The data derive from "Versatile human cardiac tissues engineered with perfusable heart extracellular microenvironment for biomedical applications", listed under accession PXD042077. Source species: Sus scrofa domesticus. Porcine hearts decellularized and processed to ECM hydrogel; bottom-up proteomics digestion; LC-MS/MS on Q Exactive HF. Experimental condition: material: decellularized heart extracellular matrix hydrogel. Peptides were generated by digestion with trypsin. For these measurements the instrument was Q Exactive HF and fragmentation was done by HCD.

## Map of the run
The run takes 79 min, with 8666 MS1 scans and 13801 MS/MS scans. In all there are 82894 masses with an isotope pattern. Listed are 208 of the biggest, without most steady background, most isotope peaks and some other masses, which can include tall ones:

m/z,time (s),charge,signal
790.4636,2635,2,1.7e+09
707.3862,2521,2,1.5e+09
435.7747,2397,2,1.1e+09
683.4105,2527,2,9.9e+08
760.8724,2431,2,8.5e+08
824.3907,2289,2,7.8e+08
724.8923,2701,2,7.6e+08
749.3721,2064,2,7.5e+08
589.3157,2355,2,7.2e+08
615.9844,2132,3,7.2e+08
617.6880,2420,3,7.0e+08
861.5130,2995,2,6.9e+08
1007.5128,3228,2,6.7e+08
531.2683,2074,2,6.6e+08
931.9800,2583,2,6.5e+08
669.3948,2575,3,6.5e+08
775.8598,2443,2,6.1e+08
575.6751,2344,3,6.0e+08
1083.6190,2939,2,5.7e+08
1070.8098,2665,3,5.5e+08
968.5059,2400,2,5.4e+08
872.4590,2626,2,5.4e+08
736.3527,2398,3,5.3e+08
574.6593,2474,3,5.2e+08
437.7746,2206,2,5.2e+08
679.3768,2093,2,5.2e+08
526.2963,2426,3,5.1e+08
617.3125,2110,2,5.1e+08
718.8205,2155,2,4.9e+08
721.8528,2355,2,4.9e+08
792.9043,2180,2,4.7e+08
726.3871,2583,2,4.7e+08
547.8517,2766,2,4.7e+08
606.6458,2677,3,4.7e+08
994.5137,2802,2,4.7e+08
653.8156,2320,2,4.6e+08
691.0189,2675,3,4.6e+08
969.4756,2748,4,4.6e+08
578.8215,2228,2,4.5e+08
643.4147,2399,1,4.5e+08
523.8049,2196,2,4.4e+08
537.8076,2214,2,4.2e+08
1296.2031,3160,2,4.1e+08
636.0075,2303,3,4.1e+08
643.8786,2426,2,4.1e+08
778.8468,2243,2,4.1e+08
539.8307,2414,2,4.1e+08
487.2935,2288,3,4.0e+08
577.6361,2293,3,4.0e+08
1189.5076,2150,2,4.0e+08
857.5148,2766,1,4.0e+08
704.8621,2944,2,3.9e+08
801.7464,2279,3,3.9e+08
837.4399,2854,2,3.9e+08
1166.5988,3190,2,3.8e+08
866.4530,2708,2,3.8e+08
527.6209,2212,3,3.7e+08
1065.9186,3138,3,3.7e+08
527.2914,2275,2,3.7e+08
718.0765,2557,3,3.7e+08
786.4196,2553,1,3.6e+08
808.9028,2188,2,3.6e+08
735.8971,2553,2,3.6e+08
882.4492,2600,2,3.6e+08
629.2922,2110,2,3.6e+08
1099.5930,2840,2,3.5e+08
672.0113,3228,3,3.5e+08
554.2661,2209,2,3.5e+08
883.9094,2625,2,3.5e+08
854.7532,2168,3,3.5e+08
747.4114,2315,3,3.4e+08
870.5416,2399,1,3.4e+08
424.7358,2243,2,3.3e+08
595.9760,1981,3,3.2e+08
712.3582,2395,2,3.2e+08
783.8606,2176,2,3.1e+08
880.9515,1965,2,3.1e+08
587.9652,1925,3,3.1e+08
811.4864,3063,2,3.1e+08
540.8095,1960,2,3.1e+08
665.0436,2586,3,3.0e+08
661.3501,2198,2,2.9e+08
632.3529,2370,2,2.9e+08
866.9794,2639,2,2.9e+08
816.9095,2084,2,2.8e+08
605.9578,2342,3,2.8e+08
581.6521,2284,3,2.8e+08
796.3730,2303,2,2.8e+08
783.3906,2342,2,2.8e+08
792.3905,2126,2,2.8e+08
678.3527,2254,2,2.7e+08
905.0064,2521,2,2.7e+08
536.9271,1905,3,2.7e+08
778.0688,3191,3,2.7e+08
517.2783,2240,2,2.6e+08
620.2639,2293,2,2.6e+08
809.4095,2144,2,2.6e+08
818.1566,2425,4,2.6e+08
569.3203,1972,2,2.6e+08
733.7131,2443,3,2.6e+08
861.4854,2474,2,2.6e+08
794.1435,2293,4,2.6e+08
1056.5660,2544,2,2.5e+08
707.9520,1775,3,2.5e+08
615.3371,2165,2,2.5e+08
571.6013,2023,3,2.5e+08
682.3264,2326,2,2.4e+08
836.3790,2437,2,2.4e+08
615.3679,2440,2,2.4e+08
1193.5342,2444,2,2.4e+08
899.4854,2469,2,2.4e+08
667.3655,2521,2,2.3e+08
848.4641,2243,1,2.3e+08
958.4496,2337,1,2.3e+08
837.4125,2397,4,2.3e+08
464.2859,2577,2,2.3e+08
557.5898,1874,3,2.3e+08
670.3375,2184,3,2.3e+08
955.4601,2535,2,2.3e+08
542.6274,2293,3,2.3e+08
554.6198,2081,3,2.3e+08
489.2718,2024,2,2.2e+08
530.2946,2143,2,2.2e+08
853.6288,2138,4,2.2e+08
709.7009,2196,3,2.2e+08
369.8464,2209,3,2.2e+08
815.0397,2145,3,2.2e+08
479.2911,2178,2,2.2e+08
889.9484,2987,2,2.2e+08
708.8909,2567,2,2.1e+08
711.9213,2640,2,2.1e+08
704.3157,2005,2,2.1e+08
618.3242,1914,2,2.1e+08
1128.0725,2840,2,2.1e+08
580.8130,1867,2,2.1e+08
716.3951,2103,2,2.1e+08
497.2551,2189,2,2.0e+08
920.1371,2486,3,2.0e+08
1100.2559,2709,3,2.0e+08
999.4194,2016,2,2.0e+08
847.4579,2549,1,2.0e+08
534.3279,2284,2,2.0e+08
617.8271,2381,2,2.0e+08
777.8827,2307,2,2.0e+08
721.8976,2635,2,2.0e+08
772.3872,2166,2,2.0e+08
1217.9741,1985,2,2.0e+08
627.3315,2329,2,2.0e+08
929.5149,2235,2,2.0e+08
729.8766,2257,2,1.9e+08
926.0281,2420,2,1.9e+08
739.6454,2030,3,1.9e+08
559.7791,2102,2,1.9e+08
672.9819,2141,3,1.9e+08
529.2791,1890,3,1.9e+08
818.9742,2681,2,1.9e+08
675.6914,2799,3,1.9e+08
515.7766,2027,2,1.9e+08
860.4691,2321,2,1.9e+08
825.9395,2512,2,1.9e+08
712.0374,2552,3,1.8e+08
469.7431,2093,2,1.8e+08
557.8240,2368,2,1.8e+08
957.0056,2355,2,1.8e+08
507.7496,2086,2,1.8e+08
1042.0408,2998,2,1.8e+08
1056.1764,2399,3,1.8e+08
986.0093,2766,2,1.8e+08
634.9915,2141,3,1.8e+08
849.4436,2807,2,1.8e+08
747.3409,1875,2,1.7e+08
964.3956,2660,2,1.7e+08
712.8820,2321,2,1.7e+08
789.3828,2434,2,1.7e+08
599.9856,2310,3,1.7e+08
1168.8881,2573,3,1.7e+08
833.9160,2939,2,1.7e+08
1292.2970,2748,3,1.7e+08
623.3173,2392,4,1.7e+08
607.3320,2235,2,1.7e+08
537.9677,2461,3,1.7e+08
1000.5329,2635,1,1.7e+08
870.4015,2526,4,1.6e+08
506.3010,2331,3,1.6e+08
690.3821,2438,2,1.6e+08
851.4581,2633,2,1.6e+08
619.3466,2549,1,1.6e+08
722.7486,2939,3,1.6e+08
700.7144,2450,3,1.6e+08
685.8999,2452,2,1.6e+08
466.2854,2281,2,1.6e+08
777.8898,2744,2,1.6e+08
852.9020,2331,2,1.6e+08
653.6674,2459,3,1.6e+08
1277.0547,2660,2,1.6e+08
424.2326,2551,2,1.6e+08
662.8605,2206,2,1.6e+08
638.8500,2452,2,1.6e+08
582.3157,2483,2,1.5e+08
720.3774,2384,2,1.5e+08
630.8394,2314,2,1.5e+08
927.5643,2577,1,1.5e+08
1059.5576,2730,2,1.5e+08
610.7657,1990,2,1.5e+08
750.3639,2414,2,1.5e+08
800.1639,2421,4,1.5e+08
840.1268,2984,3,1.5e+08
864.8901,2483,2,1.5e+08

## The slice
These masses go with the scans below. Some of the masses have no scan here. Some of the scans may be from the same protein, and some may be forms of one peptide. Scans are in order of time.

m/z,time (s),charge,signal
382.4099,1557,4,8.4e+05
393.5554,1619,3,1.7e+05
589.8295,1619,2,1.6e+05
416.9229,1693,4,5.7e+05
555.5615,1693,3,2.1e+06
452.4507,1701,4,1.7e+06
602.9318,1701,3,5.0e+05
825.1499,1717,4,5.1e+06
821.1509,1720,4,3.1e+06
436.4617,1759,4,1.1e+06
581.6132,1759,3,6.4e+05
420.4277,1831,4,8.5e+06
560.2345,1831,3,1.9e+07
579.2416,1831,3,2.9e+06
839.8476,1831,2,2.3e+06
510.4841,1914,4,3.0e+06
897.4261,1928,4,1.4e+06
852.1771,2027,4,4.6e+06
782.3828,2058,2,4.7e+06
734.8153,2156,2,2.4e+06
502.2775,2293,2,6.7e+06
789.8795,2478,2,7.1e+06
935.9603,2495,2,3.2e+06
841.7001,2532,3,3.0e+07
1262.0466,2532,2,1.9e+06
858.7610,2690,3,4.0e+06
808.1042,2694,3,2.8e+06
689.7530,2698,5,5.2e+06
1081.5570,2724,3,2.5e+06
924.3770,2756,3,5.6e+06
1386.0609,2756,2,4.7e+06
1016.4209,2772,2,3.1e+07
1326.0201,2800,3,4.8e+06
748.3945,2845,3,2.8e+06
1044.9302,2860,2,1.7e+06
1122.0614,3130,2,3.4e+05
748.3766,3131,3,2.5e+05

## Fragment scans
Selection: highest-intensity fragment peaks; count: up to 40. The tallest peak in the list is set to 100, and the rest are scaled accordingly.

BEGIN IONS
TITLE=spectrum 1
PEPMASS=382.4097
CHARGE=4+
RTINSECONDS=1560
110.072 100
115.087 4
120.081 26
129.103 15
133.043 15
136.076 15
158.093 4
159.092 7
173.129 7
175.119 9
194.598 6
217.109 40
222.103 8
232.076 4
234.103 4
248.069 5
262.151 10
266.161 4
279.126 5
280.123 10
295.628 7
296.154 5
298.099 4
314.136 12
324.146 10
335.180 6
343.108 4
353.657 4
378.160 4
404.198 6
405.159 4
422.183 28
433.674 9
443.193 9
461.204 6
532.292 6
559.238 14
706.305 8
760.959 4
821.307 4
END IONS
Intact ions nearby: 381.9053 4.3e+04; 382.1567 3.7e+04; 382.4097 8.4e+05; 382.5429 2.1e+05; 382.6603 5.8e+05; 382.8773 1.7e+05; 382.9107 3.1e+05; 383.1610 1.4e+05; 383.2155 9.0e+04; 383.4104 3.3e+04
Best match: HWHEAC[+57.0215]FHC[+57.0215]SR - 99%
Source protein: Four and a half LIM domains 2 (A0A8D0RCU1)
Annotated peaks:
- 110.072: Imm-H
- 422.183: y3
- 120.081: Imm-F
- 133.043: Imm-C(cam)
- 559.238: y4
- 324.146: b2
- 262.151: y2
- 280.123: y4^2
- 175.119: y1
- 443.193: b3-H2O
- 433.674: y6^2
- 706.305: y5
- 222.103: b3-H2O^2
- 295.628: b4^2
- 159.092: Imm-W
- 461.204: b3
- 248.069: internal-C[+57.0215]S
- 296.154: a2
- 378.160: p-NH3^4
- 353.657: y5^2
- 405.159: y3-NH3
- 298.099: internal-HC[+57.0215]
- 821.307: b6
- 232.076: internal-AC[+57.0215]
- 158.093: y1-NH3

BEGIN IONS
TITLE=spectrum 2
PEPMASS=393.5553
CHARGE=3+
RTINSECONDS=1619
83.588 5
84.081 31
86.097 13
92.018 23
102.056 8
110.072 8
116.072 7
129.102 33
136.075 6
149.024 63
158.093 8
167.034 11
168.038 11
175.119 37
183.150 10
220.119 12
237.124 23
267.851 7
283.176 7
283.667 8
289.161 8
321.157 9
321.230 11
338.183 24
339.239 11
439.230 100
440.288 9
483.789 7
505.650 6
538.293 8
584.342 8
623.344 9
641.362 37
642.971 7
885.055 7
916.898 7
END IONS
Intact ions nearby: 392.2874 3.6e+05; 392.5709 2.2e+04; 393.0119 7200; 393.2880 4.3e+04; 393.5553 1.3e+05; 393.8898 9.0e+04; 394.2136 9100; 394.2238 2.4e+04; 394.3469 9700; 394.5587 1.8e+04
Best match: KPITSGGVTYR - 99%
Source protein: Four and a half LIM domains 2 (A0A8D0RCU1)
Annotated peaks:
- 439.230: y3
- 641.362: b7
- 175.119: y1
- 84.081: Imm-K-NH3
- 338.183: y2
- 86.097: Imm-L/I
- 220.119: y3^2
- 339.239: b3
- 321.230: b3-H2O
- 440.288: b4
- 321.157: y2-NH3
- 584.342: b6
- 289.161: y5-H2O^2
- 158.093: y1-NH3
- 283.667: b6-H2O^2
- 136.075: Imm-Y

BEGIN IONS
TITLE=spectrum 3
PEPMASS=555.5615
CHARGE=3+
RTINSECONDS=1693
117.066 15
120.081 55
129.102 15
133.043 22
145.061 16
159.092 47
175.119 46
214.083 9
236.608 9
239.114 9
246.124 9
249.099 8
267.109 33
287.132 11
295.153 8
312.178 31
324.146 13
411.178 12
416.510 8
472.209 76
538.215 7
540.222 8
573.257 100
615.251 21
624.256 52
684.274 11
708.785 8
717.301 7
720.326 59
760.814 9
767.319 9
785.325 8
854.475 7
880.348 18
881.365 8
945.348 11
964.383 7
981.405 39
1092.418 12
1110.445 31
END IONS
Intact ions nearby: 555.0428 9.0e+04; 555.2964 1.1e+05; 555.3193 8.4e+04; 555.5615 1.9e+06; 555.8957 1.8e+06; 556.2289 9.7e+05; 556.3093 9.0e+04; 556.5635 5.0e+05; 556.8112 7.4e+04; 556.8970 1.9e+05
Best match: GSSWHETC[+57.0215]FTC[+57.0215]HR - 99%
Source protein: Four and a half LIM domains 2 (A0A8D0RCU1)
Annotated peaks:
- 573.257: y4
- 472.209: y3
- 720.326: y5
- 120.081: Imm-F
- 624.256: y9^2
- 159.092: Imm-W
- 175.119: y1
- 981.405: y7
- 267.109: internal-HE
- 1110.445: y8
- 312.178: y2
- 133.043: Imm-C(cam)
- 615.251: y9-H2O^2
- 880.348: y6
- 145.061: b2
- 117.066: a2
- 324.146: internal-WH
- 411.178: internal-SWH
- 1092.418: b9
- 945.348: b8
- 287.132: y4^2
- 684.274: b6
- 239.114: internal-HE-CO
- 767.319: b7-H2O
- 214.083: b3-H2O
- 236.608: y3^2
- 760.814: y11^2
- 785.325: b7
- 249.099: internal-HE-H2O
- 708.785: y10-NH3^2
- 540.222: internal-SWHE
- 295.153: y2-NH3
- 717.301: y10^2
- 964.383: y7-NH3

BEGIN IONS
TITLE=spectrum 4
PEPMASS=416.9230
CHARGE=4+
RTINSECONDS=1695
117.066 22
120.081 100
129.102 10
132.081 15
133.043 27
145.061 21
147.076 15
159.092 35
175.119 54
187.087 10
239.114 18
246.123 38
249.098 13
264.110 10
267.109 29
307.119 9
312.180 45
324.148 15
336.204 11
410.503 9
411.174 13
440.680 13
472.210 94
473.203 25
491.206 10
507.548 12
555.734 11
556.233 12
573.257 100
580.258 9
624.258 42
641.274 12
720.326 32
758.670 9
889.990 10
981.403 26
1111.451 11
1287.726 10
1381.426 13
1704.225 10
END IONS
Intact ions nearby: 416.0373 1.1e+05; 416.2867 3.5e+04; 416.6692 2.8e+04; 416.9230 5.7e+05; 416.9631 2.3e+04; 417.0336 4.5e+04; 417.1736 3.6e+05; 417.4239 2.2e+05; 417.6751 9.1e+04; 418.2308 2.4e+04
Same neutral mass as scan 3, at another charge and at about the same time. Shared peaks include scan 3's b2, y1, y2, y3, y4, y5, y7 and y9^2.
Best match: GSSWHETC[+57.0215]FTC[+57.0215]HR - 99%
Source protein: Four and a half LIM domains 2 (A0A8D0RCU1)
Annotated peaks:
- 120.081: Imm-F
- 573.257: y4
- 472.210: y3
- 175.119: y1
- 312.180: y2
- 624.258: y9^2
- 159.092: Imm-W
- 720.326: y5
- 267.109: internal-HE
- 133.043: Imm-C(cam)
- 981.403: y7
- 117.066: a2
- 145.061: b2
- 239.114: internal-HE-CO
- 324.148: internal-WH
- 440.680: y6^2
- 249.098: internal-HE-H2O
- 556.233: y4-NH3
- 507.548: y11^3
- 491.206: y7^2

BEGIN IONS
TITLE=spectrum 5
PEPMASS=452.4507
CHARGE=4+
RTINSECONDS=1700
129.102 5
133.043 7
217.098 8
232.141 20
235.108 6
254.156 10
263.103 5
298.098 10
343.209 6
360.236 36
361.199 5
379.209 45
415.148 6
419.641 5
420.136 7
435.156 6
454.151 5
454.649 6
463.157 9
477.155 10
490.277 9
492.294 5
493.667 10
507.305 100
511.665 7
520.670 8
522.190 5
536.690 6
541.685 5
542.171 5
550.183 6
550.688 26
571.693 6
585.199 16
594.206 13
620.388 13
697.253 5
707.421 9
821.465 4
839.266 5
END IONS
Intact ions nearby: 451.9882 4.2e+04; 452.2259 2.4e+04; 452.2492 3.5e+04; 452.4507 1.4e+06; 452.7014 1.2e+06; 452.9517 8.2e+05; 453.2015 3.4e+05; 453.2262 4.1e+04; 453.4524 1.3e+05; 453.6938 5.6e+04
Best match: FDC[+57.0215]HHC[+57.0215]ENSLFGRK - 99%
Source protein: Four and a half LIM domains 2 (A0A8D0RCU1)
Annotated peaks:
- 507.305: y4
- 360.236: y3
- 550.688: b8^2
- 585.199: b9-H2O^2
- 594.206: b9^2
- 620.388: y5
- 254.156: y4^2
- 493.667: b7^2
- 298.098: internal-C[+57.0215]H
- 707.421: y6
- 490.277: y4-NH3
- 420.136: b6-H2O^2
- 133.043: Imm-C(cam)
- 550.183: internal-DC[+57.0215]HH
- 435.156: internal-C[+57.0215]HH
- 343.209: y3-NH3
- 235.108: a2
- 263.103: b2
- 361.199: internal-FGR
- 542.171: b8-NH3^2
- 129.102: y1-H2O
- 839.266: b6-H2O
- 697.253: b5
- 541.685: b8-H2O^2
- 821.465: y7

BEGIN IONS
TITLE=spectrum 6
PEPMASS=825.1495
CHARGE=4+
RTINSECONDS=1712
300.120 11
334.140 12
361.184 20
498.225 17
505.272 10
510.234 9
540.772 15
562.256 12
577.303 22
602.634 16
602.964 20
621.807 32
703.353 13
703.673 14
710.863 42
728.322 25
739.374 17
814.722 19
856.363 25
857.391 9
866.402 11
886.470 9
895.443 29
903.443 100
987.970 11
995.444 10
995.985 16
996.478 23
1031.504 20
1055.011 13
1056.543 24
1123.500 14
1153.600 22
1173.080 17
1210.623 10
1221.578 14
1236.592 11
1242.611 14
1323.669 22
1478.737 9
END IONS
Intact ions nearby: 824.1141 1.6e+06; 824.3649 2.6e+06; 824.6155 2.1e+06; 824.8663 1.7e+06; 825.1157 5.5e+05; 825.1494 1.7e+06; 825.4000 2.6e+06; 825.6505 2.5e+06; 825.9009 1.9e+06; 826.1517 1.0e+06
Best match: GAP[+15.9949]GEKGEGGPP[+15.9949]GIAGQP[+15.9949]GGTGPP[+15.9949]GPP[+15.9949]GP[+15.9949]QGVKGER - 30%
Source protein: Collagen type III alpha 1 chain (COL3A1, A0A8D2BLC3), if the peptide is right
Annotated peaks:
- 903.443: y19^2
- 710.863: y14^2
- 1056.543: y10
- 996.478: y21^2 13C
- 577.303: y11^2
- 1323.669: y13
- 1153.600: y11
- 602.964: y19^3 13C
- 361.184: y3
- 1031.504: y22^2
- 739.374: y15^2
- 1173.080: y25^2
- 995.985: y21^2
- 602.634: y19^3
- 1123.500: b13
- 562.256: b13^2
- 1236.592: b14
- 300.120: internal-P[+15.9949]GE
- 987.970: b23^2
- 1210.623: y12
- 886.470: y8

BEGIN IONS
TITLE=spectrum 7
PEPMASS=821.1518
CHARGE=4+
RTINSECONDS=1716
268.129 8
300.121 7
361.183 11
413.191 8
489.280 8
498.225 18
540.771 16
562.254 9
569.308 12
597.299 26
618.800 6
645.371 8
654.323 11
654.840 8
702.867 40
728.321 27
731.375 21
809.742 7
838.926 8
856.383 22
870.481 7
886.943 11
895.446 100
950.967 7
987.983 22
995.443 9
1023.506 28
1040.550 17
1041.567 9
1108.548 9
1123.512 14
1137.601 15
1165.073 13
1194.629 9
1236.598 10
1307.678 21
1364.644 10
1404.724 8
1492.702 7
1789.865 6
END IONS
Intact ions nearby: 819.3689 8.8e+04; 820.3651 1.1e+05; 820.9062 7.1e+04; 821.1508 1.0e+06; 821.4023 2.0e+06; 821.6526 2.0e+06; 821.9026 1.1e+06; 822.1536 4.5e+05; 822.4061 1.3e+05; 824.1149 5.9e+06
Best match: GAP[+15.9949]GEKGEGGPP[+15.9949]GIAGQP[+15.9949]GGTGPP[+15.9949]GPP[+15.9949]GPQGVKGER - 55%
Source protein: Collagen type III alpha 1 chain (COL3A1, A0A8D2BLC3), if the peptide is right
Annotated peaks:
- 895.446: y19^2
- 702.867: y14^2
- 1023.506: y22^2
- 597.299: y19^3
- 856.383: b10
- 987.983: y21^2
- 1307.678: y13
- 731.375: y15^2
- 1040.550: y10
- 1137.601: y11
- 1123.512: b13
- 1165.073: y25^2
- 569.308: y11^2
- 886.943: y19-NH3^2
- 654.323: b15^2
- 361.183: y3
- 1236.598: b14
- 1364.644: b16
- 562.254: b13^2
- 1194.629: y12
- 1108.548: y24^2
- 268.129: internal-GPP[+15.9949]
- 838.926: y18^2
- 1404.724: y14
- 489.280: y4
- 645.371: y6
- 300.121: internal-P[+15.9949]GE
- 950.967: y20-NH3^2
- 870.481: y8
- 1492.702: b17
- 618.800: b14^2
- 1789.865: y19

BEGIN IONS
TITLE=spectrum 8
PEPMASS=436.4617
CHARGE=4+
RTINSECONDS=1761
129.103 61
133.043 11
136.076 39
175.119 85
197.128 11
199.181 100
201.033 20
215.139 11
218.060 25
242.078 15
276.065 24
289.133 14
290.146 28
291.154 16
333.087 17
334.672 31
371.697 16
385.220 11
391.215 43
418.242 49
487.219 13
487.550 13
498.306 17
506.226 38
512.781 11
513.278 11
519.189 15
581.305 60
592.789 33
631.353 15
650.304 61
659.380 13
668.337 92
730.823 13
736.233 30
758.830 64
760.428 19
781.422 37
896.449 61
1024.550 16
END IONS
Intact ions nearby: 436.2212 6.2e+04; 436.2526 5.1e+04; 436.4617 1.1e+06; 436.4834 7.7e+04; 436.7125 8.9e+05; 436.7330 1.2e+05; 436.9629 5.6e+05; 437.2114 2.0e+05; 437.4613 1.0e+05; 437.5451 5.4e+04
Best match: LIGC[+57.0215]DC[+57.0215]KDLSYKDR - 99%
Source protein: Four and a half LIM domains 2 (A0A8D0RCU1)
Annotated peaks:
- 199.181: a2
- 668.337: y5
- 175.119: y1
- 758.830: y12^2
- 650.304: y10^2
- 896.449: y7
- 581.305: y4
- 418.242: y3
- 391.215: y6^2
- 136.076: Imm-Y
- 506.226: y12^3
- 781.422: y6
- 592.789: y9^2
- 334.672: y5^2
- 290.146: y2
- 218.060: internal-GC[+57.0215]
- 276.065: internal-C[+57.0215]D
- 333.087: internal-GC[+57.0215]D
- 1024.550: y8
- 291.154: y4^2
- 519.189: internal-DC[+57.0215]KD
- 289.133: internal-C[+57.0215]K
- 487.550: y11^3 13C
- 487.219: y11^3
- 513.278: y8^2 13C
- 133.043: Imm-C(cam)
- 512.781: y8^2

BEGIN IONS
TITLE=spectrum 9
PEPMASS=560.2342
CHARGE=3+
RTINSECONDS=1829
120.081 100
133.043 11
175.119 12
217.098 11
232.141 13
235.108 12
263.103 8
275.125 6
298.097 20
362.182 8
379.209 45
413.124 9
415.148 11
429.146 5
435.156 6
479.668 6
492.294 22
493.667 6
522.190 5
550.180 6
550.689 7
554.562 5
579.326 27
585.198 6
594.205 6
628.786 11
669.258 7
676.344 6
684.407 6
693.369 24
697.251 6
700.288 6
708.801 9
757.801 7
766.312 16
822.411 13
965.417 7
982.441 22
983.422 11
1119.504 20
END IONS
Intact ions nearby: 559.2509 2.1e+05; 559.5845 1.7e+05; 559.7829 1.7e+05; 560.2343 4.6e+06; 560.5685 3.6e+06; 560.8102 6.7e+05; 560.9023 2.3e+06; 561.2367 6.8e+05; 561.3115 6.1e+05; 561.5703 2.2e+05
Relative to scan 5, this peptide measures about 128.09 Da lighter. Shared peaks include scan 5's b2, b5, b7^2, b8^2 and b9^2. Moved by the same mass: scan 5's y3 to 232.141 (y2 here), y4 to 379.209 (y3 here), y5 to 492.294 (y4 here), y6 to 579.326 (y5 here), y7 to 693.369 (y6 here).
Best match: FDC[+57.0215]HHC[+57.0215]ENSLFGR - 99%
Source protein: Four and a half LIM domains 2 (A0A8D0RCU1)
Annotated peaks:
- 120.081: Imm-F
- 379.209: y3
- 579.326: y5
- 693.369: y6
- 492.294: y4
- 982.441: y8
- 1119.504: y9
- 298.097: internal-C[+57.0215]H
- 766.312: y12^2
- 232.141: y2
- 822.411: y7
- 235.108: a2
- 175.119: y1
- 133.043: Imm-C(cam)
- 628.786: y10^2
- 413.124: internal-DC[+57.0215]H
- 708.801: y11^2
- 362.182: y3-NH3
- 263.103: b2
- 669.258: a5
- 550.689: b8^2
- 965.417: y8-NH3
- 757.801: y12-NH3^2
- 697.251: b5
- 594.205: b9^2
- 700.288: y11-NH3^2
- 676.344: y6-NH3
- 435.156: internal-C[+57.0215]HH
- 585.198: b9-H2O^2
- 493.667: b7^2
- 275.125: internal-HH
- 550.180: internal-DC[+57.0215]HH
- 554.562: p-NH3^3
- 429.146: b6^2

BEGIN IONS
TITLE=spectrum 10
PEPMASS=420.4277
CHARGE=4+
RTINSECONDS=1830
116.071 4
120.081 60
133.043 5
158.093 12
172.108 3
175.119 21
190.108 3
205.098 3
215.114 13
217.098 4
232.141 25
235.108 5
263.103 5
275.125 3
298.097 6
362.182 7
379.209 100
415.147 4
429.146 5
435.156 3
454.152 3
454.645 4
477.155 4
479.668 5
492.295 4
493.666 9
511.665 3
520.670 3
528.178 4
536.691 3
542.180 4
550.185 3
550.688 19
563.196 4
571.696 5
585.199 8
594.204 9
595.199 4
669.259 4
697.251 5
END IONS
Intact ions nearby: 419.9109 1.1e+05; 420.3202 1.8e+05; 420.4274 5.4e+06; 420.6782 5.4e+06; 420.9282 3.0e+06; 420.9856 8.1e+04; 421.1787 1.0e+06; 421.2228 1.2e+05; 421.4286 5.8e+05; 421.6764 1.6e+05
Same neutral mass as scan 9, at another charge and at about the same time. The peaks in common include scan 9's b6^2, b7^2, b8^2, b9^2, y1, y2, y3 and y4.
Best match: FDC[+57.0215]HHC[+57.0215]ENSLFGR - 99%
Source protein: Four and a half LIM domains 2 (A0A8D0RCU1)
Annotated peaks:
- 379.209: y3
- 120.081: Imm-F
- 232.141: y2
- 175.119: y1
- 550.688: b8^2
- 215.114: y2-NH3
- 158.093: y1-NH3
- 493.666: b7^2
- 594.204: b9^2
- 585.199: b9-H2O^2
- 362.182: y3-NH3
- 298.097: internal-C[+57.0215]H
- 235.108: a2
- 133.043: Imm-C(cam)
- 263.103: b2
- 429.146: b6^2
- 697.251: b5
- 492.295: y4
- 542.180: b4-H2O
- 669.259: a5
- 190.108: y3^2
- 550.185: internal-DC[+57.0215]HH
- 435.156: internal-C[+57.0215]HH
- 205.098: internal-FG
- 275.125: internal-HH

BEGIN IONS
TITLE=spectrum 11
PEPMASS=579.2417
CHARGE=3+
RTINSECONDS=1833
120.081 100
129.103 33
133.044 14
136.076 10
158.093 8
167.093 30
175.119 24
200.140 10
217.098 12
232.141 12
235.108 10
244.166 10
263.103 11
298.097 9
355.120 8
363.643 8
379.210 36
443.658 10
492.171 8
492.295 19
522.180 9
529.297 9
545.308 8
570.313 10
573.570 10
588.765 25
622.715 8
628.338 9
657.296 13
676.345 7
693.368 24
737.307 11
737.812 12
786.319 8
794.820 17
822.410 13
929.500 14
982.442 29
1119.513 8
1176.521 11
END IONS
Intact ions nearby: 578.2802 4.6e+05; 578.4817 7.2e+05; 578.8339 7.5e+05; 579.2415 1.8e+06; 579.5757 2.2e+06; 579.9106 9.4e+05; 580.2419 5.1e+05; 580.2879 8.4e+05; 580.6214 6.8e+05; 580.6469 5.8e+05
Relative to scan 10, the neutral mass is about 57.02 Da heavier. The peaks in common include scan 10's b2, y1, y2, y3 and y4. Shifted by that mass, divided by the ion's charge: scan 10's b7^2 to 522.180, b9^2 to 622.715.
Best match: FDC[+57.0215]HH[+57.0215]C[+57.0215]ENSLFGR - 75%
Source protein: Four and a half LIM domains 2 (A0A8D0RCU1), if the peptide is right
Annotated peaks:
- 120.081: Imm-F
- 379.210: y3
- 982.442: y8
- 588.765: y9^2
- 175.119: y1
- 693.368: y6
- 492.295: y4
- 794.820: y12^2
- 133.044: Imm-C(cam)
- 822.410: y7
- 657.296: y10^2
- 232.141: y2
- 737.812: y11^2 13C
- 737.307: y11^2
- 263.103: b2
- 1176.521: y9
- 235.108: a2
- 573.570: p-NH3^3
- 522.180: b7^2
- 298.097: internal-C[+57.0215]H
- 355.120: internal-H[+57.0215]C[+57.0215]
- 622.715: b9^2
- 158.093: y1-NH3
- 676.345: y6-NH3

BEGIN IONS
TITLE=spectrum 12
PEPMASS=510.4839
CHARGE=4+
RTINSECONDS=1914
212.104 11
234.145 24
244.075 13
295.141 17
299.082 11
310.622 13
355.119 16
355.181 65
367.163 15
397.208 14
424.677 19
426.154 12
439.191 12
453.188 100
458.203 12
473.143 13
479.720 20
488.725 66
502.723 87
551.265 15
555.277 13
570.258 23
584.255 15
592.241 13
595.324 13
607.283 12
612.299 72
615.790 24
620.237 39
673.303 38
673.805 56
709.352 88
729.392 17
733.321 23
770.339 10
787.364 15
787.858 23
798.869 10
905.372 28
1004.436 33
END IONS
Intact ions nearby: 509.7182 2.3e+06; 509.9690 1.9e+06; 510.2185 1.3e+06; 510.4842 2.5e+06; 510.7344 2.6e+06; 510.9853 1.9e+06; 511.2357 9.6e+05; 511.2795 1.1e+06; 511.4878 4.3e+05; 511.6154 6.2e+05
Best match: not identified

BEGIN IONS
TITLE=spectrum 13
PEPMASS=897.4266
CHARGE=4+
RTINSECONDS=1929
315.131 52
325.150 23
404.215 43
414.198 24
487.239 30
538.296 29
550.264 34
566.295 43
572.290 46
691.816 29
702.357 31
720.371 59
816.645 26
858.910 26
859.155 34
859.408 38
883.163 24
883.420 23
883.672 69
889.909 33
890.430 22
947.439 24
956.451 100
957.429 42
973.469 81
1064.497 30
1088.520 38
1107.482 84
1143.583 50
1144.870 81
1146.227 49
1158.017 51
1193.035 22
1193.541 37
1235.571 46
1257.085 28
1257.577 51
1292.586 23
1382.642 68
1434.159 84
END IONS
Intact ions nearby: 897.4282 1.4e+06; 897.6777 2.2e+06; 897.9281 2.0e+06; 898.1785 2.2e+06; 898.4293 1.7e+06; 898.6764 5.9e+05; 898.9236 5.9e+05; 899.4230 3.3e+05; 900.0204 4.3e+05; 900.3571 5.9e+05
Best match: GPP[+15.9949]GPQGLP[+15.9949]GLAGAAGEP[+15.9949]GRDGNP[+15.9949]GSDGLP[+15.9949]GRDGAP[+15.9949]GSK - 35%
Source protein: Collagen type III alpha 1 chain (COL3A1, A0A8D2BLC3), if the peptide is right
Annotated peaks:
- 956.451: y31^3
- 1434.159: y31^2
- 1144.870: y37^3
- 973.469: y10
- 720.371: b8
- 1257.577: y27^2 13C
- 1143.583: y12
- 572.290: y12^2
- 566.295: internal-P[+15.9949]GPQGL
- 404.215: y4
- 859.408: y37^4 13C2
- 1193.541: y25^2 13C
- 859.155: y37^4 13C
- 550.264: b6
- 702.357: b8-H2O
- 487.239: y10^2
- 1064.497: y22^2
- 1257.085: y27^2
- 858.910: y37^4
- 1292.586: y28^2
- 325.150: b4
- 890.430: b10
- 1193.035: y25^2

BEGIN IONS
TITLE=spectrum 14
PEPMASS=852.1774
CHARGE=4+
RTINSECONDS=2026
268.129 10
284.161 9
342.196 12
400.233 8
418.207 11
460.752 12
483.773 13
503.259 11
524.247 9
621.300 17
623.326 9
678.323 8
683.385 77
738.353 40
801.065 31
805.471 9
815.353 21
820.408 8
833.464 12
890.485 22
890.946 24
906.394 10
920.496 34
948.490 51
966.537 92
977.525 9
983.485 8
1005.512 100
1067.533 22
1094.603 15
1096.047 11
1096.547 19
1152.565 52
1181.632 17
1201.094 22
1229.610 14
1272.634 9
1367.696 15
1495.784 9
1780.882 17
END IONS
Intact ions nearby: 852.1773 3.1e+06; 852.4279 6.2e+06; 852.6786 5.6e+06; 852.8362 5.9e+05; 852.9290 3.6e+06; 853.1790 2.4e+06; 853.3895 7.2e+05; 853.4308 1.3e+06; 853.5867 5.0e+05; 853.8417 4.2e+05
Best match: DGPRGPTGPIGPP[+15.9949]GPAGQP[+15.9949]GDKGESGAP[+15.9949]GLP[+15.9949]GIAGPR - 40%
Source protein: Collagen type III alpha 1 chain (COL3A1, A0A8D2BLC3), if the peptide is right
Annotated peaks:
- 1005.512: b11
- 966.537: y10
- 683.385: y7
- 1152.565: y25^2
- 948.490: b10
- 738.353: b8
- 920.496: a10
- 801.065: y26^3
- 890.946: y19^2
- 1201.094: y26^2
- 1067.533: y23^2
- 1096.547: y24^2 13C
- 1780.882: y19
- 1181.632: y13
- 1367.696: y15
- 1094.603: y12
- 1229.610: y27^2
- 483.773: y10^2
- 342.196: y7^2
- 503.259: b11^2
- 418.207: b9^2
- 1096.047: y24^2
- 268.129: internal-GPP[+15.9949]
- 1495.784: y16
- 284.161: internal-P[+15.9949]GL
- 524.247: internal-P[+15.9949]GPAGQ
- 1272.634: b14
- 983.485: y21^2
- 400.233: y4

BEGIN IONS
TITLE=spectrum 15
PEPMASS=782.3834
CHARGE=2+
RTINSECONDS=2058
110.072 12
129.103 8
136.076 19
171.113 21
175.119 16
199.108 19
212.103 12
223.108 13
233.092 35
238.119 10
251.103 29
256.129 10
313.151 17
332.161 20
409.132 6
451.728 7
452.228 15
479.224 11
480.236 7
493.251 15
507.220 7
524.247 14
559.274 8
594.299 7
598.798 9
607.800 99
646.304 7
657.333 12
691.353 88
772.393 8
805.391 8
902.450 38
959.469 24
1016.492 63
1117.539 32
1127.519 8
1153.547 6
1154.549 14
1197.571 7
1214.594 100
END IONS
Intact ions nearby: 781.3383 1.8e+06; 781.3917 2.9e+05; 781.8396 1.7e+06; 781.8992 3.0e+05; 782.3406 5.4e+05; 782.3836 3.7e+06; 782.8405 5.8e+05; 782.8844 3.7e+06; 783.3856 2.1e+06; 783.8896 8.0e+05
Best match: YSVPTGGPNPTGNFR - 99%
Source protein: Ig-like domain-containing protein (A0A8D1FYE2)
Annotated peaks:
- 1214.594: y12
- 607.800: y12^2
- 691.353: y6
- 1016.492: y10
- 902.450: y8
- 233.092: b2-H2O
- 1117.539: y11
- 251.103: b2
- 959.469: y9
- 171.113: internal-PT-CO
- 332.161: b3-H2O
- 199.108: internal-PT
- 136.076: Imm-Y
- 313.151: internal-NPT
- 175.119: y1
- 493.251: y4
- 524.247: internal-PTGGPN
- 223.108: a2
- 212.103: internal-PN
- 657.333: y13^2
- 238.119: internal-PTG-H2O
- 256.129: internal-PTG
- 598.798: y12-H2O^2
- 805.391: y7
- 559.274: y11^2
- 594.299: y5
- 1197.571: y12-NH3
- 480.236: y9^2
- 451.728: y8^2

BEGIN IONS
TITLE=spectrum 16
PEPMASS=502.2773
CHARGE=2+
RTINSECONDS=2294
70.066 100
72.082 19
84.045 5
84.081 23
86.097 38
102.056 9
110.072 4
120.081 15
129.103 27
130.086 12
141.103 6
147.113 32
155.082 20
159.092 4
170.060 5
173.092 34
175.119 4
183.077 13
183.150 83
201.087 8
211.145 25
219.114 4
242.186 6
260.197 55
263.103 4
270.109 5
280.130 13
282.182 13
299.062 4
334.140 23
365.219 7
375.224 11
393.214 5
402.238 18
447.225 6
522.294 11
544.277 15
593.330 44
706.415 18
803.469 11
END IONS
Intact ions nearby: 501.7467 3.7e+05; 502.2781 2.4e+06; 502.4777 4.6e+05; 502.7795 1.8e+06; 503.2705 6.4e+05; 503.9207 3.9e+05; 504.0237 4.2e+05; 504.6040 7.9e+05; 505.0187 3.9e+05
Best match: EAPIAFDLK - 99%
Source protein: Ig-like domain-containing protein (A0A8D1FYE2)
Annotated peaks:
- 70.066: Imm-P
- 183.150: internal-PI-CO
- 260.197: y2
- 593.330: y5
- 86.097: Imm-L/I
- 173.092: a2
- 147.113: y1
- 129.103: y1-H2O
- 211.145: internal-PI
- 84.081: Imm-K-NH3
- 334.140: internal-AFD
- 706.415: y6
- 402.238: y7^2
- 120.081: Imm-F
- 544.277: internal-PIAFD
- 183.077: b2-H2O
- 280.130: b3-H2O
- 282.182: internal-API
- 130.086: y1-NH3
- 803.469: y7
- 375.224: y3
- 522.294: y4
- 102.056: a1
- 201.087: b2
- 242.186: y2-H2O
- 447.225: internal-IAFD
- 393.214: b4-H2O
- 84.045: Imm-E-H2O
- 219.114: internal-AF
- 263.103: internal-FD

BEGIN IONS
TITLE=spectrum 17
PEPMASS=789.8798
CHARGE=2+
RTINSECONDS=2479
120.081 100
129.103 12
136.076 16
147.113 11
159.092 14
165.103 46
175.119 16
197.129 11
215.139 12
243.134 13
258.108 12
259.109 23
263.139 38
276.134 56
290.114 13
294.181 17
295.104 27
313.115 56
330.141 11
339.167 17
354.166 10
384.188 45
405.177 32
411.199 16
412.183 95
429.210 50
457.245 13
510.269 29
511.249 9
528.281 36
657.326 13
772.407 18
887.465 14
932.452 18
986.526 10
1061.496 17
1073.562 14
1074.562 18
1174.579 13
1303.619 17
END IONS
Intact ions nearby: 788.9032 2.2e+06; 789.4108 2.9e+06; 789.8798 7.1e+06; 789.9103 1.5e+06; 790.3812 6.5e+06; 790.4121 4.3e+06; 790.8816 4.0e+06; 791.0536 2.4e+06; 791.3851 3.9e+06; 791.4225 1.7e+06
Best match: FQELEFQEAYFK - 99%
Source protein: Ig-like domain-containing protein (A0A8D1FYE2)
Annotated peaks:
- 120.081: Imm-F
- 276.134: b2
- 384.188: y6-H2O^2
- 528.281: y4
- 405.177: b3
- 510.269: y4-H2O
- 259.109: b2-NH3
- 932.452: y7
- 294.181: y2
- 1061.496: y8
- 1303.619: y10
- 136.076: Imm-Y
- 1174.579: y9
- 657.326: y5
- 457.245: y3
- 243.134: internal-EL
- 215.139: internal-EL-CO
- 258.108: internal-QE
- 129.103: y1-H2O
- 147.113: y1

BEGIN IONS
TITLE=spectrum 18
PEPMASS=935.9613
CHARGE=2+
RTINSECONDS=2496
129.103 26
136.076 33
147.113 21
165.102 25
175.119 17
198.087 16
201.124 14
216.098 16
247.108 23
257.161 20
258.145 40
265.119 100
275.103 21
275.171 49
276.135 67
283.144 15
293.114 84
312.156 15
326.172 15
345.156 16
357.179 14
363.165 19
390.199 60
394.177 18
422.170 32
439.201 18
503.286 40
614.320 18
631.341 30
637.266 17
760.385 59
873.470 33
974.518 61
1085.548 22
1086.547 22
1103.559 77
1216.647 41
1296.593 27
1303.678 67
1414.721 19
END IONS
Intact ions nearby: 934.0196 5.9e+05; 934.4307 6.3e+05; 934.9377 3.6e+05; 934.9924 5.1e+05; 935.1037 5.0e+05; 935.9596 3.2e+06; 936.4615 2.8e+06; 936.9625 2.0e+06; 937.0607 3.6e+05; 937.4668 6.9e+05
Best match: EYFQSLETIEQIDQK - 99%
Source protein: Ig-like domain-containing protein (A0A8D1FYE2)
Annotated peaks:
- 265.119: a2
- 293.114: b2
- 1103.559: y9
- 276.135: internal-FQ
- 1303.678: y11
- 974.518: y8
- 390.199: y3
- 760.385: y6
- 275.171: y2
- 1216.647: y10
- 258.145: y2-NH3
- 503.286: y4
- 873.470: y7
- 136.076: Imm-Y
- 422.170: b3-H2O
- 631.341: y5
- 129.103: y1-H2O
- 1086.547: y9-H2O 13C
- 1085.548: y9-H2O
- 147.113: y1
- 275.103: b2-H2O
- 257.161: y2-H2O
- 1414.721: y12-NH3
- 363.165: internal-FQS
- 614.320: y5-NH3
- 439.201: internal-YFQ
- 637.266: b5-H2O
- 216.098: internal-QS
- 345.156: internal-FQS-H2O
- 198.087: internal-QS-H2O
- 201.124: internal-SL
- 357.179: internal-QID

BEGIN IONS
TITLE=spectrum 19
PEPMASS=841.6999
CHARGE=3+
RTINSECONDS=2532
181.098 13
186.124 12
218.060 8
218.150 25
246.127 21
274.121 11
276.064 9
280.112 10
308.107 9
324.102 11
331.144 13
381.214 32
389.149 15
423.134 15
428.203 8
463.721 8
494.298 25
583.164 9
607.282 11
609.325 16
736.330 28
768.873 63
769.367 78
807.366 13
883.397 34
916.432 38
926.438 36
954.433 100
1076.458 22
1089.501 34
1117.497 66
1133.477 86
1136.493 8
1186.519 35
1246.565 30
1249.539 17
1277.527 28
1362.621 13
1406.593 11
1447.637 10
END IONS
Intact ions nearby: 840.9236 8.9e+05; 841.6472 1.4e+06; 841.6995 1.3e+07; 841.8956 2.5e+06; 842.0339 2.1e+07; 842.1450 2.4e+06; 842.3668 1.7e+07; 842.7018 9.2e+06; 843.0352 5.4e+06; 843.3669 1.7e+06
Best match: FTSRDEFAYC[+57.0215]LGC[+57.0215]FC[+57.0215]DLYAK - 99%
Source protein: Four and a half LIM domains 2 (A0A8D0RCU1)
Annotated peaks:
- 954.433: b8
- 1133.477: y9
- 1117.497: b9
- 916.432: y7
- 926.438: a8
- 1089.501: a9
- 883.397: b7
- 381.214: y3
- 1246.565: y10
- 1277.527: b10
- 736.330: b6
- 494.298: y4
- 218.150: y2
- 1076.458: y8
- 246.127: internal-C[+57.0215]L-CO
- 1249.539: a10
- 609.325: y5
- 389.149: internal-C[+57.0215]DL
- 423.134: internal-FC[+57.0215]D
- 331.144: internal-C[+57.0215]LG
- 607.282: b5
- 274.121: internal-C[+57.0215]L
- 1406.593: y11
- 324.102: internal-YC[+57.0215]
- 280.112: internal-C[+57.0215]F-CO
- 1447.637: b12
- 583.164: internal-C[+57.0215]FC[+57.0215]D
- 276.064: internal-C[+57.0215]D
- 308.107: internal-C[+57.0215]F
- 218.060: internal-GC[+57.0215]

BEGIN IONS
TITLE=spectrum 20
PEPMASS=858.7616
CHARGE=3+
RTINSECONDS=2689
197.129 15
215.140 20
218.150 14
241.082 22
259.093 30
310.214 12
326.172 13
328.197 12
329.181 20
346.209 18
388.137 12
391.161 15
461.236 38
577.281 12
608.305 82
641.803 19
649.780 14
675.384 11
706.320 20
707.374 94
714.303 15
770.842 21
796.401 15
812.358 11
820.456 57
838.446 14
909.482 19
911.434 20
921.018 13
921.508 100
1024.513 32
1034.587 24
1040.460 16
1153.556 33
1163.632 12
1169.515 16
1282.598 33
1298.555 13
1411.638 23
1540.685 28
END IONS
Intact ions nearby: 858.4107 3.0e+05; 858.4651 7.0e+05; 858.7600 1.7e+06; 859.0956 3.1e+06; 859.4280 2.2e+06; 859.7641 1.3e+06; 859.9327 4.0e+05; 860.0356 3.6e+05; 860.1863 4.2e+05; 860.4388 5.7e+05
Best match: IPVLHDYADEEEELTLVFDQAK - 99%
Source protein: Ig-like domain-containing protein (A0A8D1FYE2)
Annotated peaks:
- 921.508: y8
- 707.374: y6
- 608.305: y5
- 820.456: y7
- 461.236: y4
- 1153.556: b10
- 1282.598: b11
- 1024.513: b9
- 259.093: internal-EE
- 1540.685: b13
- 1034.587: y9
- 1411.638: b12
- 241.082: internal-EE-H2O
- 770.842: b13^2
- 706.320: b12^2
- 215.140: internal-LT
- 329.181: y3-NH3
- 909.482: b8
- 641.803: b11^2
- 346.209: y3
- 197.129: internal-PV
- 391.161: internal-FDQ
- 218.150: y2
- 838.446: b7
- 577.281: b10^2
- 328.197: y3-H2O
- 310.214: b3
- 388.137: internal-EEE
- 1163.632: y10
- 675.384: b6

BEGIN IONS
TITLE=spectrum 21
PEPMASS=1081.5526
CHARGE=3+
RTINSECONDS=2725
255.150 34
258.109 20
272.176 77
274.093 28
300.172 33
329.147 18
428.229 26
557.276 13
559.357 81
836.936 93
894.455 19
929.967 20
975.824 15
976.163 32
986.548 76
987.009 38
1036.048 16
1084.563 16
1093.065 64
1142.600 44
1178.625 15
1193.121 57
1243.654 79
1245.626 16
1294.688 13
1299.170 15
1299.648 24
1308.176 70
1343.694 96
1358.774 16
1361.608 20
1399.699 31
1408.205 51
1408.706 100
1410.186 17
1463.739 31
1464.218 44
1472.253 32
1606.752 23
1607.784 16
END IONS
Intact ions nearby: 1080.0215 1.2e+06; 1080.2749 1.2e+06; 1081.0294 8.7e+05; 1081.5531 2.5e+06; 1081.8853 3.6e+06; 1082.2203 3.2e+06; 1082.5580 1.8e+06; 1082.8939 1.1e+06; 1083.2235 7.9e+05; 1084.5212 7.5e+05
Best match: WLQEAETTVNVLADASQREDALQDSILAR - 99%
Source protein: Utrophin (A0A4X1VQ13)
Annotated peaks:
- 1408.706: y26^2 13C
- 1343.694: y25^2
- 836.936: y15^2
- 559.357: y5
- 1243.654: y23^2
- 272.176: a2
- 986.548: y9
- 1308.176: y24^2
- 1093.065: y20^2
- 1193.121: y22^2
- 1408.205: y26^2
- 1142.600: y21^2
- 300.172: b2
- 1472.253: y27^2
- 1399.699: y26-NH3^2
- 1463.739: y27-NH3^2
- 428.229: b3
- 1299.648: y24-NH3^2
- 258.109: internal-QE
- 929.967: y17^2
- 894.455: y16^2
- 329.147: internal-QEA
- 1036.048: y19^2
- 1084.563: y10-NH3
- 1299.170: y24-H2O^2
- 557.276: b4

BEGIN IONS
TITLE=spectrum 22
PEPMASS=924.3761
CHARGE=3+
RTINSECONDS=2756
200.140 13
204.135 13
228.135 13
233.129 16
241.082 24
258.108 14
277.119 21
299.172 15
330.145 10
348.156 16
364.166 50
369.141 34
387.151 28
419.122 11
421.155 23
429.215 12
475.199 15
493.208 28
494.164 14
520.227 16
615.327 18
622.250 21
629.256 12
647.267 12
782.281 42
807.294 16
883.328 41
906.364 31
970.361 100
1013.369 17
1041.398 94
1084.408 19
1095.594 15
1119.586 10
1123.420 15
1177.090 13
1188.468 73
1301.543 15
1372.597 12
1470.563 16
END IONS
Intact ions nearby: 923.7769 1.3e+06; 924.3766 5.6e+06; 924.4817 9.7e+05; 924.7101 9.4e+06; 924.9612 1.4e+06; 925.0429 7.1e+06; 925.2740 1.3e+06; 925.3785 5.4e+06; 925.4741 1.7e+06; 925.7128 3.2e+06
Best match: EEQPYC[+57.0215]VGC[+57.0215]FEALFASTC[+57.0215]EEC[+57.0215]GK - 99%
Source protein: Four and a half LIM domains 2 (A0A8D0RCU1)
Annotated peaks:
- 970.361: y8
- 1041.398: y9
- 1188.468: y10
- 364.166: y3
- 782.281: y6
- 883.328: y7
- 369.141: b3-H2O
- 906.364: b7
- 387.151: b3
- 493.208: y4
- 241.082: b2-H2O
- 421.155: internal-PYC[+57.0215]
- 277.119: internal-FE
- 622.250: y5
- 1470.563: b12
- 807.294: b6
- 348.156: internal-FEA
- 1123.420: b9
- 1301.543: y11
- 475.199: y4-H2O
- 258.108: internal-EQ
- 204.135: y2
- 629.256: b5-H2O
- 1372.597: y12
- 647.267: b5
- 419.122: internal-C[+57.0215]EE
- 330.145: internal-FEA-H2O

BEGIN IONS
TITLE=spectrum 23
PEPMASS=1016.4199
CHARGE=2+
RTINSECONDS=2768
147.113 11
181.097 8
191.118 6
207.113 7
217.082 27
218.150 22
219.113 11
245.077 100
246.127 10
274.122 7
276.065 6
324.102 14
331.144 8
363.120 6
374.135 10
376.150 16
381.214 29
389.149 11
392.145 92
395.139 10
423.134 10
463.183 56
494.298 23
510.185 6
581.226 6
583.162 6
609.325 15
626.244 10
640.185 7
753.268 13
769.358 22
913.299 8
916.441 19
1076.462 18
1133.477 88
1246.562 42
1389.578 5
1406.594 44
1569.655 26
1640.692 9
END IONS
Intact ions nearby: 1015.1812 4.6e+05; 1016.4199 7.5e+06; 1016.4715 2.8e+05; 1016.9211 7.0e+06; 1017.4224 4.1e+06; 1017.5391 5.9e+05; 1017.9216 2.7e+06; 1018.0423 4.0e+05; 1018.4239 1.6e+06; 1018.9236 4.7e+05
Compared with scan 19, the neutral mass is about 491.25 Da lighter. The peaks in common include that scan's y2, y3, y4, y5, y8, y9, y10 and y11. Shifted by that mass: scan 19's b6 to 245.077 (b2 here), b7 to 392.145 (b3 here), b8 to 463.183 (b4 here), b9 to 626.244 (b5 here).
Best match: DEFAYC[+57.0215]LGC[+57.0215]FC[+57.0215]DLYAK - 99%
Source protein: Four and a half LIM domains 2 (A0A8D0RCU1)
Annotated peaks:
- 245.077: b2
- 392.145: b3
- 1133.477: y9
- 463.183: b4
- 1406.594: y11
- 1246.562: y10
- 381.214: y3
- 217.082: a2
- 1569.655: y12
- 494.298: y4
- 769.358: y6
- 218.150: y2
- 1076.462: y8
- 609.325: y5
- 324.102: internal-YC[+57.0215]
- 389.149: internal-C[+57.0215]DL
- 147.113: y1
- 219.113: internal-FA
- 374.135: b3-H2O
- 423.134: internal-FC[+57.0215]D
- 626.244: b5
- 395.139: internal-AYC[+57.0215]
- 246.127: internal-C[+57.0215]L-CO
- 1640.692: y13
- 331.144: internal-C[+57.0215]LG
- 274.122: internal-C[+57.0215]L
- 191.118: internal-FA-CO
- 583.162: internal-C[+57.0215]FC[+57.0215]D
- 276.065: internal-C[+57.0215]D

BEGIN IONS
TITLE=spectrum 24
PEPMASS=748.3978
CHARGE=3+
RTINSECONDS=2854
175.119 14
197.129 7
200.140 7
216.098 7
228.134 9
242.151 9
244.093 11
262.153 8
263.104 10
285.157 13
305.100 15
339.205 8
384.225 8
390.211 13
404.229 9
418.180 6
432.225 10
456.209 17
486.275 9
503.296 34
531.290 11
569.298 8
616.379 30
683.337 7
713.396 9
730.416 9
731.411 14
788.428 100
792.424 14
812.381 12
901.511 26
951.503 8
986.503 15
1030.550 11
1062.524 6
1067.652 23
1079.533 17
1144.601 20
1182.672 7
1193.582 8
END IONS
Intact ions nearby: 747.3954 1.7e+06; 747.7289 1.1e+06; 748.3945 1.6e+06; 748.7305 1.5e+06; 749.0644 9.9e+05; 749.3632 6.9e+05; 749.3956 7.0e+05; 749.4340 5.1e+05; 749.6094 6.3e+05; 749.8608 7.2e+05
Best match: VGVGAFPTEQINEIGDLLQSR - 99%
Source protein: Adenylosuccinate synthetase isozyme 1 (ADSSL1, A0A4X1TTC3)
Annotated peaks:
- 788.428: y7
- 503.296: y4
- 616.379: y5
- 901.511: y8
- 1144.601: y10
- 456.209: internal-PTEQ
- 986.503: b10
- 731.411: y6
- 175.119: y1
- 390.211: y3
- 285.157: internal-GVGA
- 244.093: internal-NE
- 1030.550: y9
- 531.290: b6
- 228.134: internal-IN
- 242.151: internal-QI
- 713.396: y6-H2O
- 262.153: y2
- 384.225: b5
- 569.298: internal-PTEQI
- 216.098: internal-QS
- 683.337: internal-PTEQIN
- 200.140: internal-IN-CO

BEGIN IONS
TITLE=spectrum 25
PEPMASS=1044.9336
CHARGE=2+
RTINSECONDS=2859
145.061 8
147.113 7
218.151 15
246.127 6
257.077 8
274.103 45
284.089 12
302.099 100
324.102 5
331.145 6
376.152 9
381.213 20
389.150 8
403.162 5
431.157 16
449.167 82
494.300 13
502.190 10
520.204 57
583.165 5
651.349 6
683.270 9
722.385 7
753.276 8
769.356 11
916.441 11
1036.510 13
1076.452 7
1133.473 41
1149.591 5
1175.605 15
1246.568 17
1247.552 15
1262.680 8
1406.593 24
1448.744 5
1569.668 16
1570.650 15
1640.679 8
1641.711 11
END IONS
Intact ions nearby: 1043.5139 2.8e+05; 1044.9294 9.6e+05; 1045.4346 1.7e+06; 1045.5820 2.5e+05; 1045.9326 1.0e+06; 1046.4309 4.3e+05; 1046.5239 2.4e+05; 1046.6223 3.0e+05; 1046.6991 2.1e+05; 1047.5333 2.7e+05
Against scan 23, the neutral mass is about 57.03 Da heavier. Recurring here: that scan's y4, y6, y8, y9, y10, y11, y12 and y13. Shifted by that mass: scan 23's b2 to 302.099, b3 to 449.167, b4 to 520.204, b5 to 683.270.
Best match: [+57.0215]-DEFAYC[+57.0215]LGC[+57.0215]FC[+57.0215]DLYAK - 60% or DE[+57.0215]FAYC[+57.0215]LGC[+57.0215]FC[+57.0215]DLYAK - 5%
The site of the modification is ambiguous.
Source protein: Four and a half LIM domains 2 (A0A8D0RCU1), if the peptide is right
Annotated peaks under the best match:
- 302.099: b2
- 449.167: b3
- 520.204: b4
- 274.103: a2
- 1133.473: y9
- 1406.593: y11
- 381.213: y3
- 1246.568: y10
- 1569.668: y12
- 431.157: b3-H2O
- 218.151: y2
- 494.300: y4
- 284.089: b2-H2O
- 769.356: y6
- 502.190: b4-H2O
- 683.270: b5
- 389.150: internal-C[+57.0215]DL
- 1640.679: y13
- 145.061: a1
- 1076.452: y8
- 147.113: y1
- 331.145: internal-C[+57.0215]LG
- 324.102: internal-YC[+57.0215]
- 583.165: internal-C[+57.0215]FC[+57.0215]D

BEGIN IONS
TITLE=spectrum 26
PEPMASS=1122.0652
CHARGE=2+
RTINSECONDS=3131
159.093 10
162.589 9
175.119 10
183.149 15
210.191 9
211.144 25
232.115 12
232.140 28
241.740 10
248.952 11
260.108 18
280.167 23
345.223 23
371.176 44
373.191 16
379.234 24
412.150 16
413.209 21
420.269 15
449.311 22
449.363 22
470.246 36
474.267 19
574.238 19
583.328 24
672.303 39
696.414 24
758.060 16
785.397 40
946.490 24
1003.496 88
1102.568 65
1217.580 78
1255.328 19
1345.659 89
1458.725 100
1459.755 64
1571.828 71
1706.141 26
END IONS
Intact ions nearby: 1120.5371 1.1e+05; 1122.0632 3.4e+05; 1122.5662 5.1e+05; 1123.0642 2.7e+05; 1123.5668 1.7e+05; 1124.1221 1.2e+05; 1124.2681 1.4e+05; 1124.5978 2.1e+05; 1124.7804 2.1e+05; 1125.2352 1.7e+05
Best match: SDPLC[+57.0215]VLLQDVGGGTWAELGR - 99%
Source protein: Copine-1 (CPNE1, A0A8D1B0L8)
Annotated peaks:
- 1458.725: y14
- 1345.659: y13
- 1003.496: y10
- 1217.580: y12
- 1571.828: y15
- 1102.568: y11
- 371.176: internal-PLC[+57.0215]
- 785.397: b7
- 672.303: b6
- 470.246: internal-PLC[+57.0215]V
- 232.140: y2
- 211.144: internal-PL
- 583.328: internal-PLC[+57.0215]VL
- 946.490: y9
- 696.414: internal-PLC[+57.0215]VLL
- 345.223: y3
- 413.209: b4
- 474.267: y4
- 260.108: internal-C[+57.0215]V
- 373.191: internal-LC[+57.0215]V
- 183.149: internal-PL-CO
- 175.119: y1
- 159.093: Imm-W

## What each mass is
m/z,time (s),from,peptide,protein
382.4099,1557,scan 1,HWHEAC[+57.0215]FHC[+57.0215]SR,Four and a half LIM domains 2 (A0A8D0RCU1)
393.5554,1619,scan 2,KPITSGGVTYR,Four and a half LIM domains 2 (A0A8D0RCU1)
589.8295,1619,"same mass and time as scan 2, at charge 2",KPITSGGVTYR,Four and a half LIM domains 2 (A0A8D0RCU1)
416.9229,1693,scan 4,GSSWHETC[+57.0215]FTC[+57.0215]HR,Four and a half LIM domains 2 (A0A8D0RCU1)
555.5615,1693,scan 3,GSSWHETC[+57.0215]FTC[+57.0215]HR,Four and a half LIM domains 2 (A0A8D0RCU1)
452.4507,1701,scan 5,FDC[+57.0215]HHC[+57.0215]ENSLFGRK,Four and a half LIM domains 2 (A0A8D0RCU1)
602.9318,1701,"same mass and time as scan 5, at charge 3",FDC[+57.0215]HHC[+57.0215]ENSLFGRK,Four and a half LIM domains 2 (A0A8D0RCU1)
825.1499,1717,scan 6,GAP[+15.9949]GEKGEGGPP[+15.9949]GIAGQP[+15.9949]GGTGPP[+15.9949]GPP[+15.9949]GP[+15.9949]QGVKGER (only a guess),"COL3A1, if the peptide is right"
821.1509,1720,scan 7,GAP[+15.9949]GEKGEGGPP[+15.9949]GIAGQP[+15.9949]GGTGPP[+15.9949]GPP[+15.9949]GPQGVKGER (uncertain),"COL3A1, if the peptide is right"
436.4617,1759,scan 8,LIGC[+57.0215]DC[+57.0215]KDLSYKDR,Four and a half LIM domains 2 (A0A8D0RCU1)
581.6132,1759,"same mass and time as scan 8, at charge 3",LIGC[+57.0215]DC[+57.0215]KDLSYKDR,Four and a half LIM domains 2 (A0A8D0RCU1)
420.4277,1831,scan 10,FDC[+57.0215]HHC[+57.0215]ENSLFGR,Four and a half LIM domains 2 (A0A8D0RCU1)
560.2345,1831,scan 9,FDC[+57.0215]HHC[+57.0215]ENSLFGR,Four and a half LIM domains 2 (A0A8D0RCU1)
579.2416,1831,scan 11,FDC[+57.0215]HH[+57.0215]C[+57.0215]ENSLFGR (uncertain),"Four and a half LIM domains 2 (A0A8D0RCU1), if the peptide is right"
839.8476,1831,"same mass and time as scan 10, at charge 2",FDC[+57.0215]HHC[+57.0215]ENSLFGR,Four and a half LIM domains 2 (A0A8D0RCU1)
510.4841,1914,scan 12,unknown,-
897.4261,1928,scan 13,GPP[+15.9949]GPQGLP[+15.9949]GLAGAAGEP[+15.9949]GRDGNP[+15.9949]GSDGLP[+15.9949]GRDGAP[+15.9949]GSK (only a guess),"COL3A1, if the peptide is right"
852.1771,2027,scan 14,DGPRGPTGPIGPP[+15.9949]GPAGQP[+15.9949]GDKGESGAP[+15.9949]GLP[+15.9949]GIAGPR (only a guess),"COL3A1, if the peptide is right"
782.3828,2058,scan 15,YSVPTGGPNPTGNFR,Ig-like domain-containing protein (A0A8D1FYE2)
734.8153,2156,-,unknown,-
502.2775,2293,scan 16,EAPIAFDLK,Ig-like domain-containing protein (A0A8D1FYE2)
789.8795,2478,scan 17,FQELEFQEAYFK,Ig-like domain-containing protein (A0A8D1FYE2)
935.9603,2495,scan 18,EYFQSLETIEQIDQK,Ig-like domain-containing protein (A0A8D1FYE2)
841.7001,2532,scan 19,FTSRDEFAYC[+57.0215]LGC[+57.0215]FC[+57.0215]DLYAK,Four and a half LIM domains 2 (A0A8D0RCU1)
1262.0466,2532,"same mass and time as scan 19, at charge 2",FTSRDEFAYC[+57.0215]LGC[+57.0215]FC[+57.0215]DLYAK,Four and a half LIM domains 2 (A0A8D0RCU1)
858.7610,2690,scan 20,IPVLHDYADEEEELTLVFDQAK,Ig-like domain-containing protein (A0A8D1FYE2)
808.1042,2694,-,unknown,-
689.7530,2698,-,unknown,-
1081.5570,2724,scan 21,WLQEAETTVNVLADASQREDALQDSILAR,Utrophin (A0A4X1VQ13)
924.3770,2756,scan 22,EEQPYC[+57.0215]VGC[+57.0215]FEALFASTC[+57.0215]EEC[+57.0215]GK,Four and a half LIM domains 2 (A0A8D0RCU1)
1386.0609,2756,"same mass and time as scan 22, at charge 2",EEQPYC[+57.0215]VGC[+57.0215]FEALFASTC[+57.0215]EEC[+57.0215]GK,Four and a half LIM domains 2 (A0A8D0RCU1)
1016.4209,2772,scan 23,DEFAYC[+57.0215]LGC[+57.0215]FC[+57.0215]DLYAK,Four and a half LIM domains 2 (A0A8D0RCU1)
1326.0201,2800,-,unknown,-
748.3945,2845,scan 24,VGVGAFPTEQINEIGDLLQSR,ADSSL1
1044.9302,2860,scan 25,[+57.0215]-DEFAYC[+57.0215]LGC[+57.0215]FC[+57.0215]DLYAK (uncertain),"Four and a half LIM domains 2 (A0A8D0RCU1), if the peptide is right"
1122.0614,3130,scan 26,SDPLC[+57.0215]VLLQDVGGGTWAELGR,CPNE1
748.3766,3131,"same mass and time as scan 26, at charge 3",SDPLC[+57.0215]VLLQDVGGGTWAELGR,CPNE1

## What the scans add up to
- Scans 1, 2, 3, 4, 5, 8, 9, 10, 19, 22 and 23: 9 peptides of Four and a half LIM domains 2 (A0A8D0RCU1). These scans cover residues 59-72, 77-124, 173-185, 221-231 and 254-273 of its 333 residues. Scans 11 and 25 may belong here too.
- Scans 15, 16, 17, 18 and 20: 5 peptides of Ig-like domain-containing protein (A0A8D1FYE2). These scans cover residues 4029-4050, 4288-4302, 4551-4559, 4572-4583 and 5095-5109 of its 5582 residues.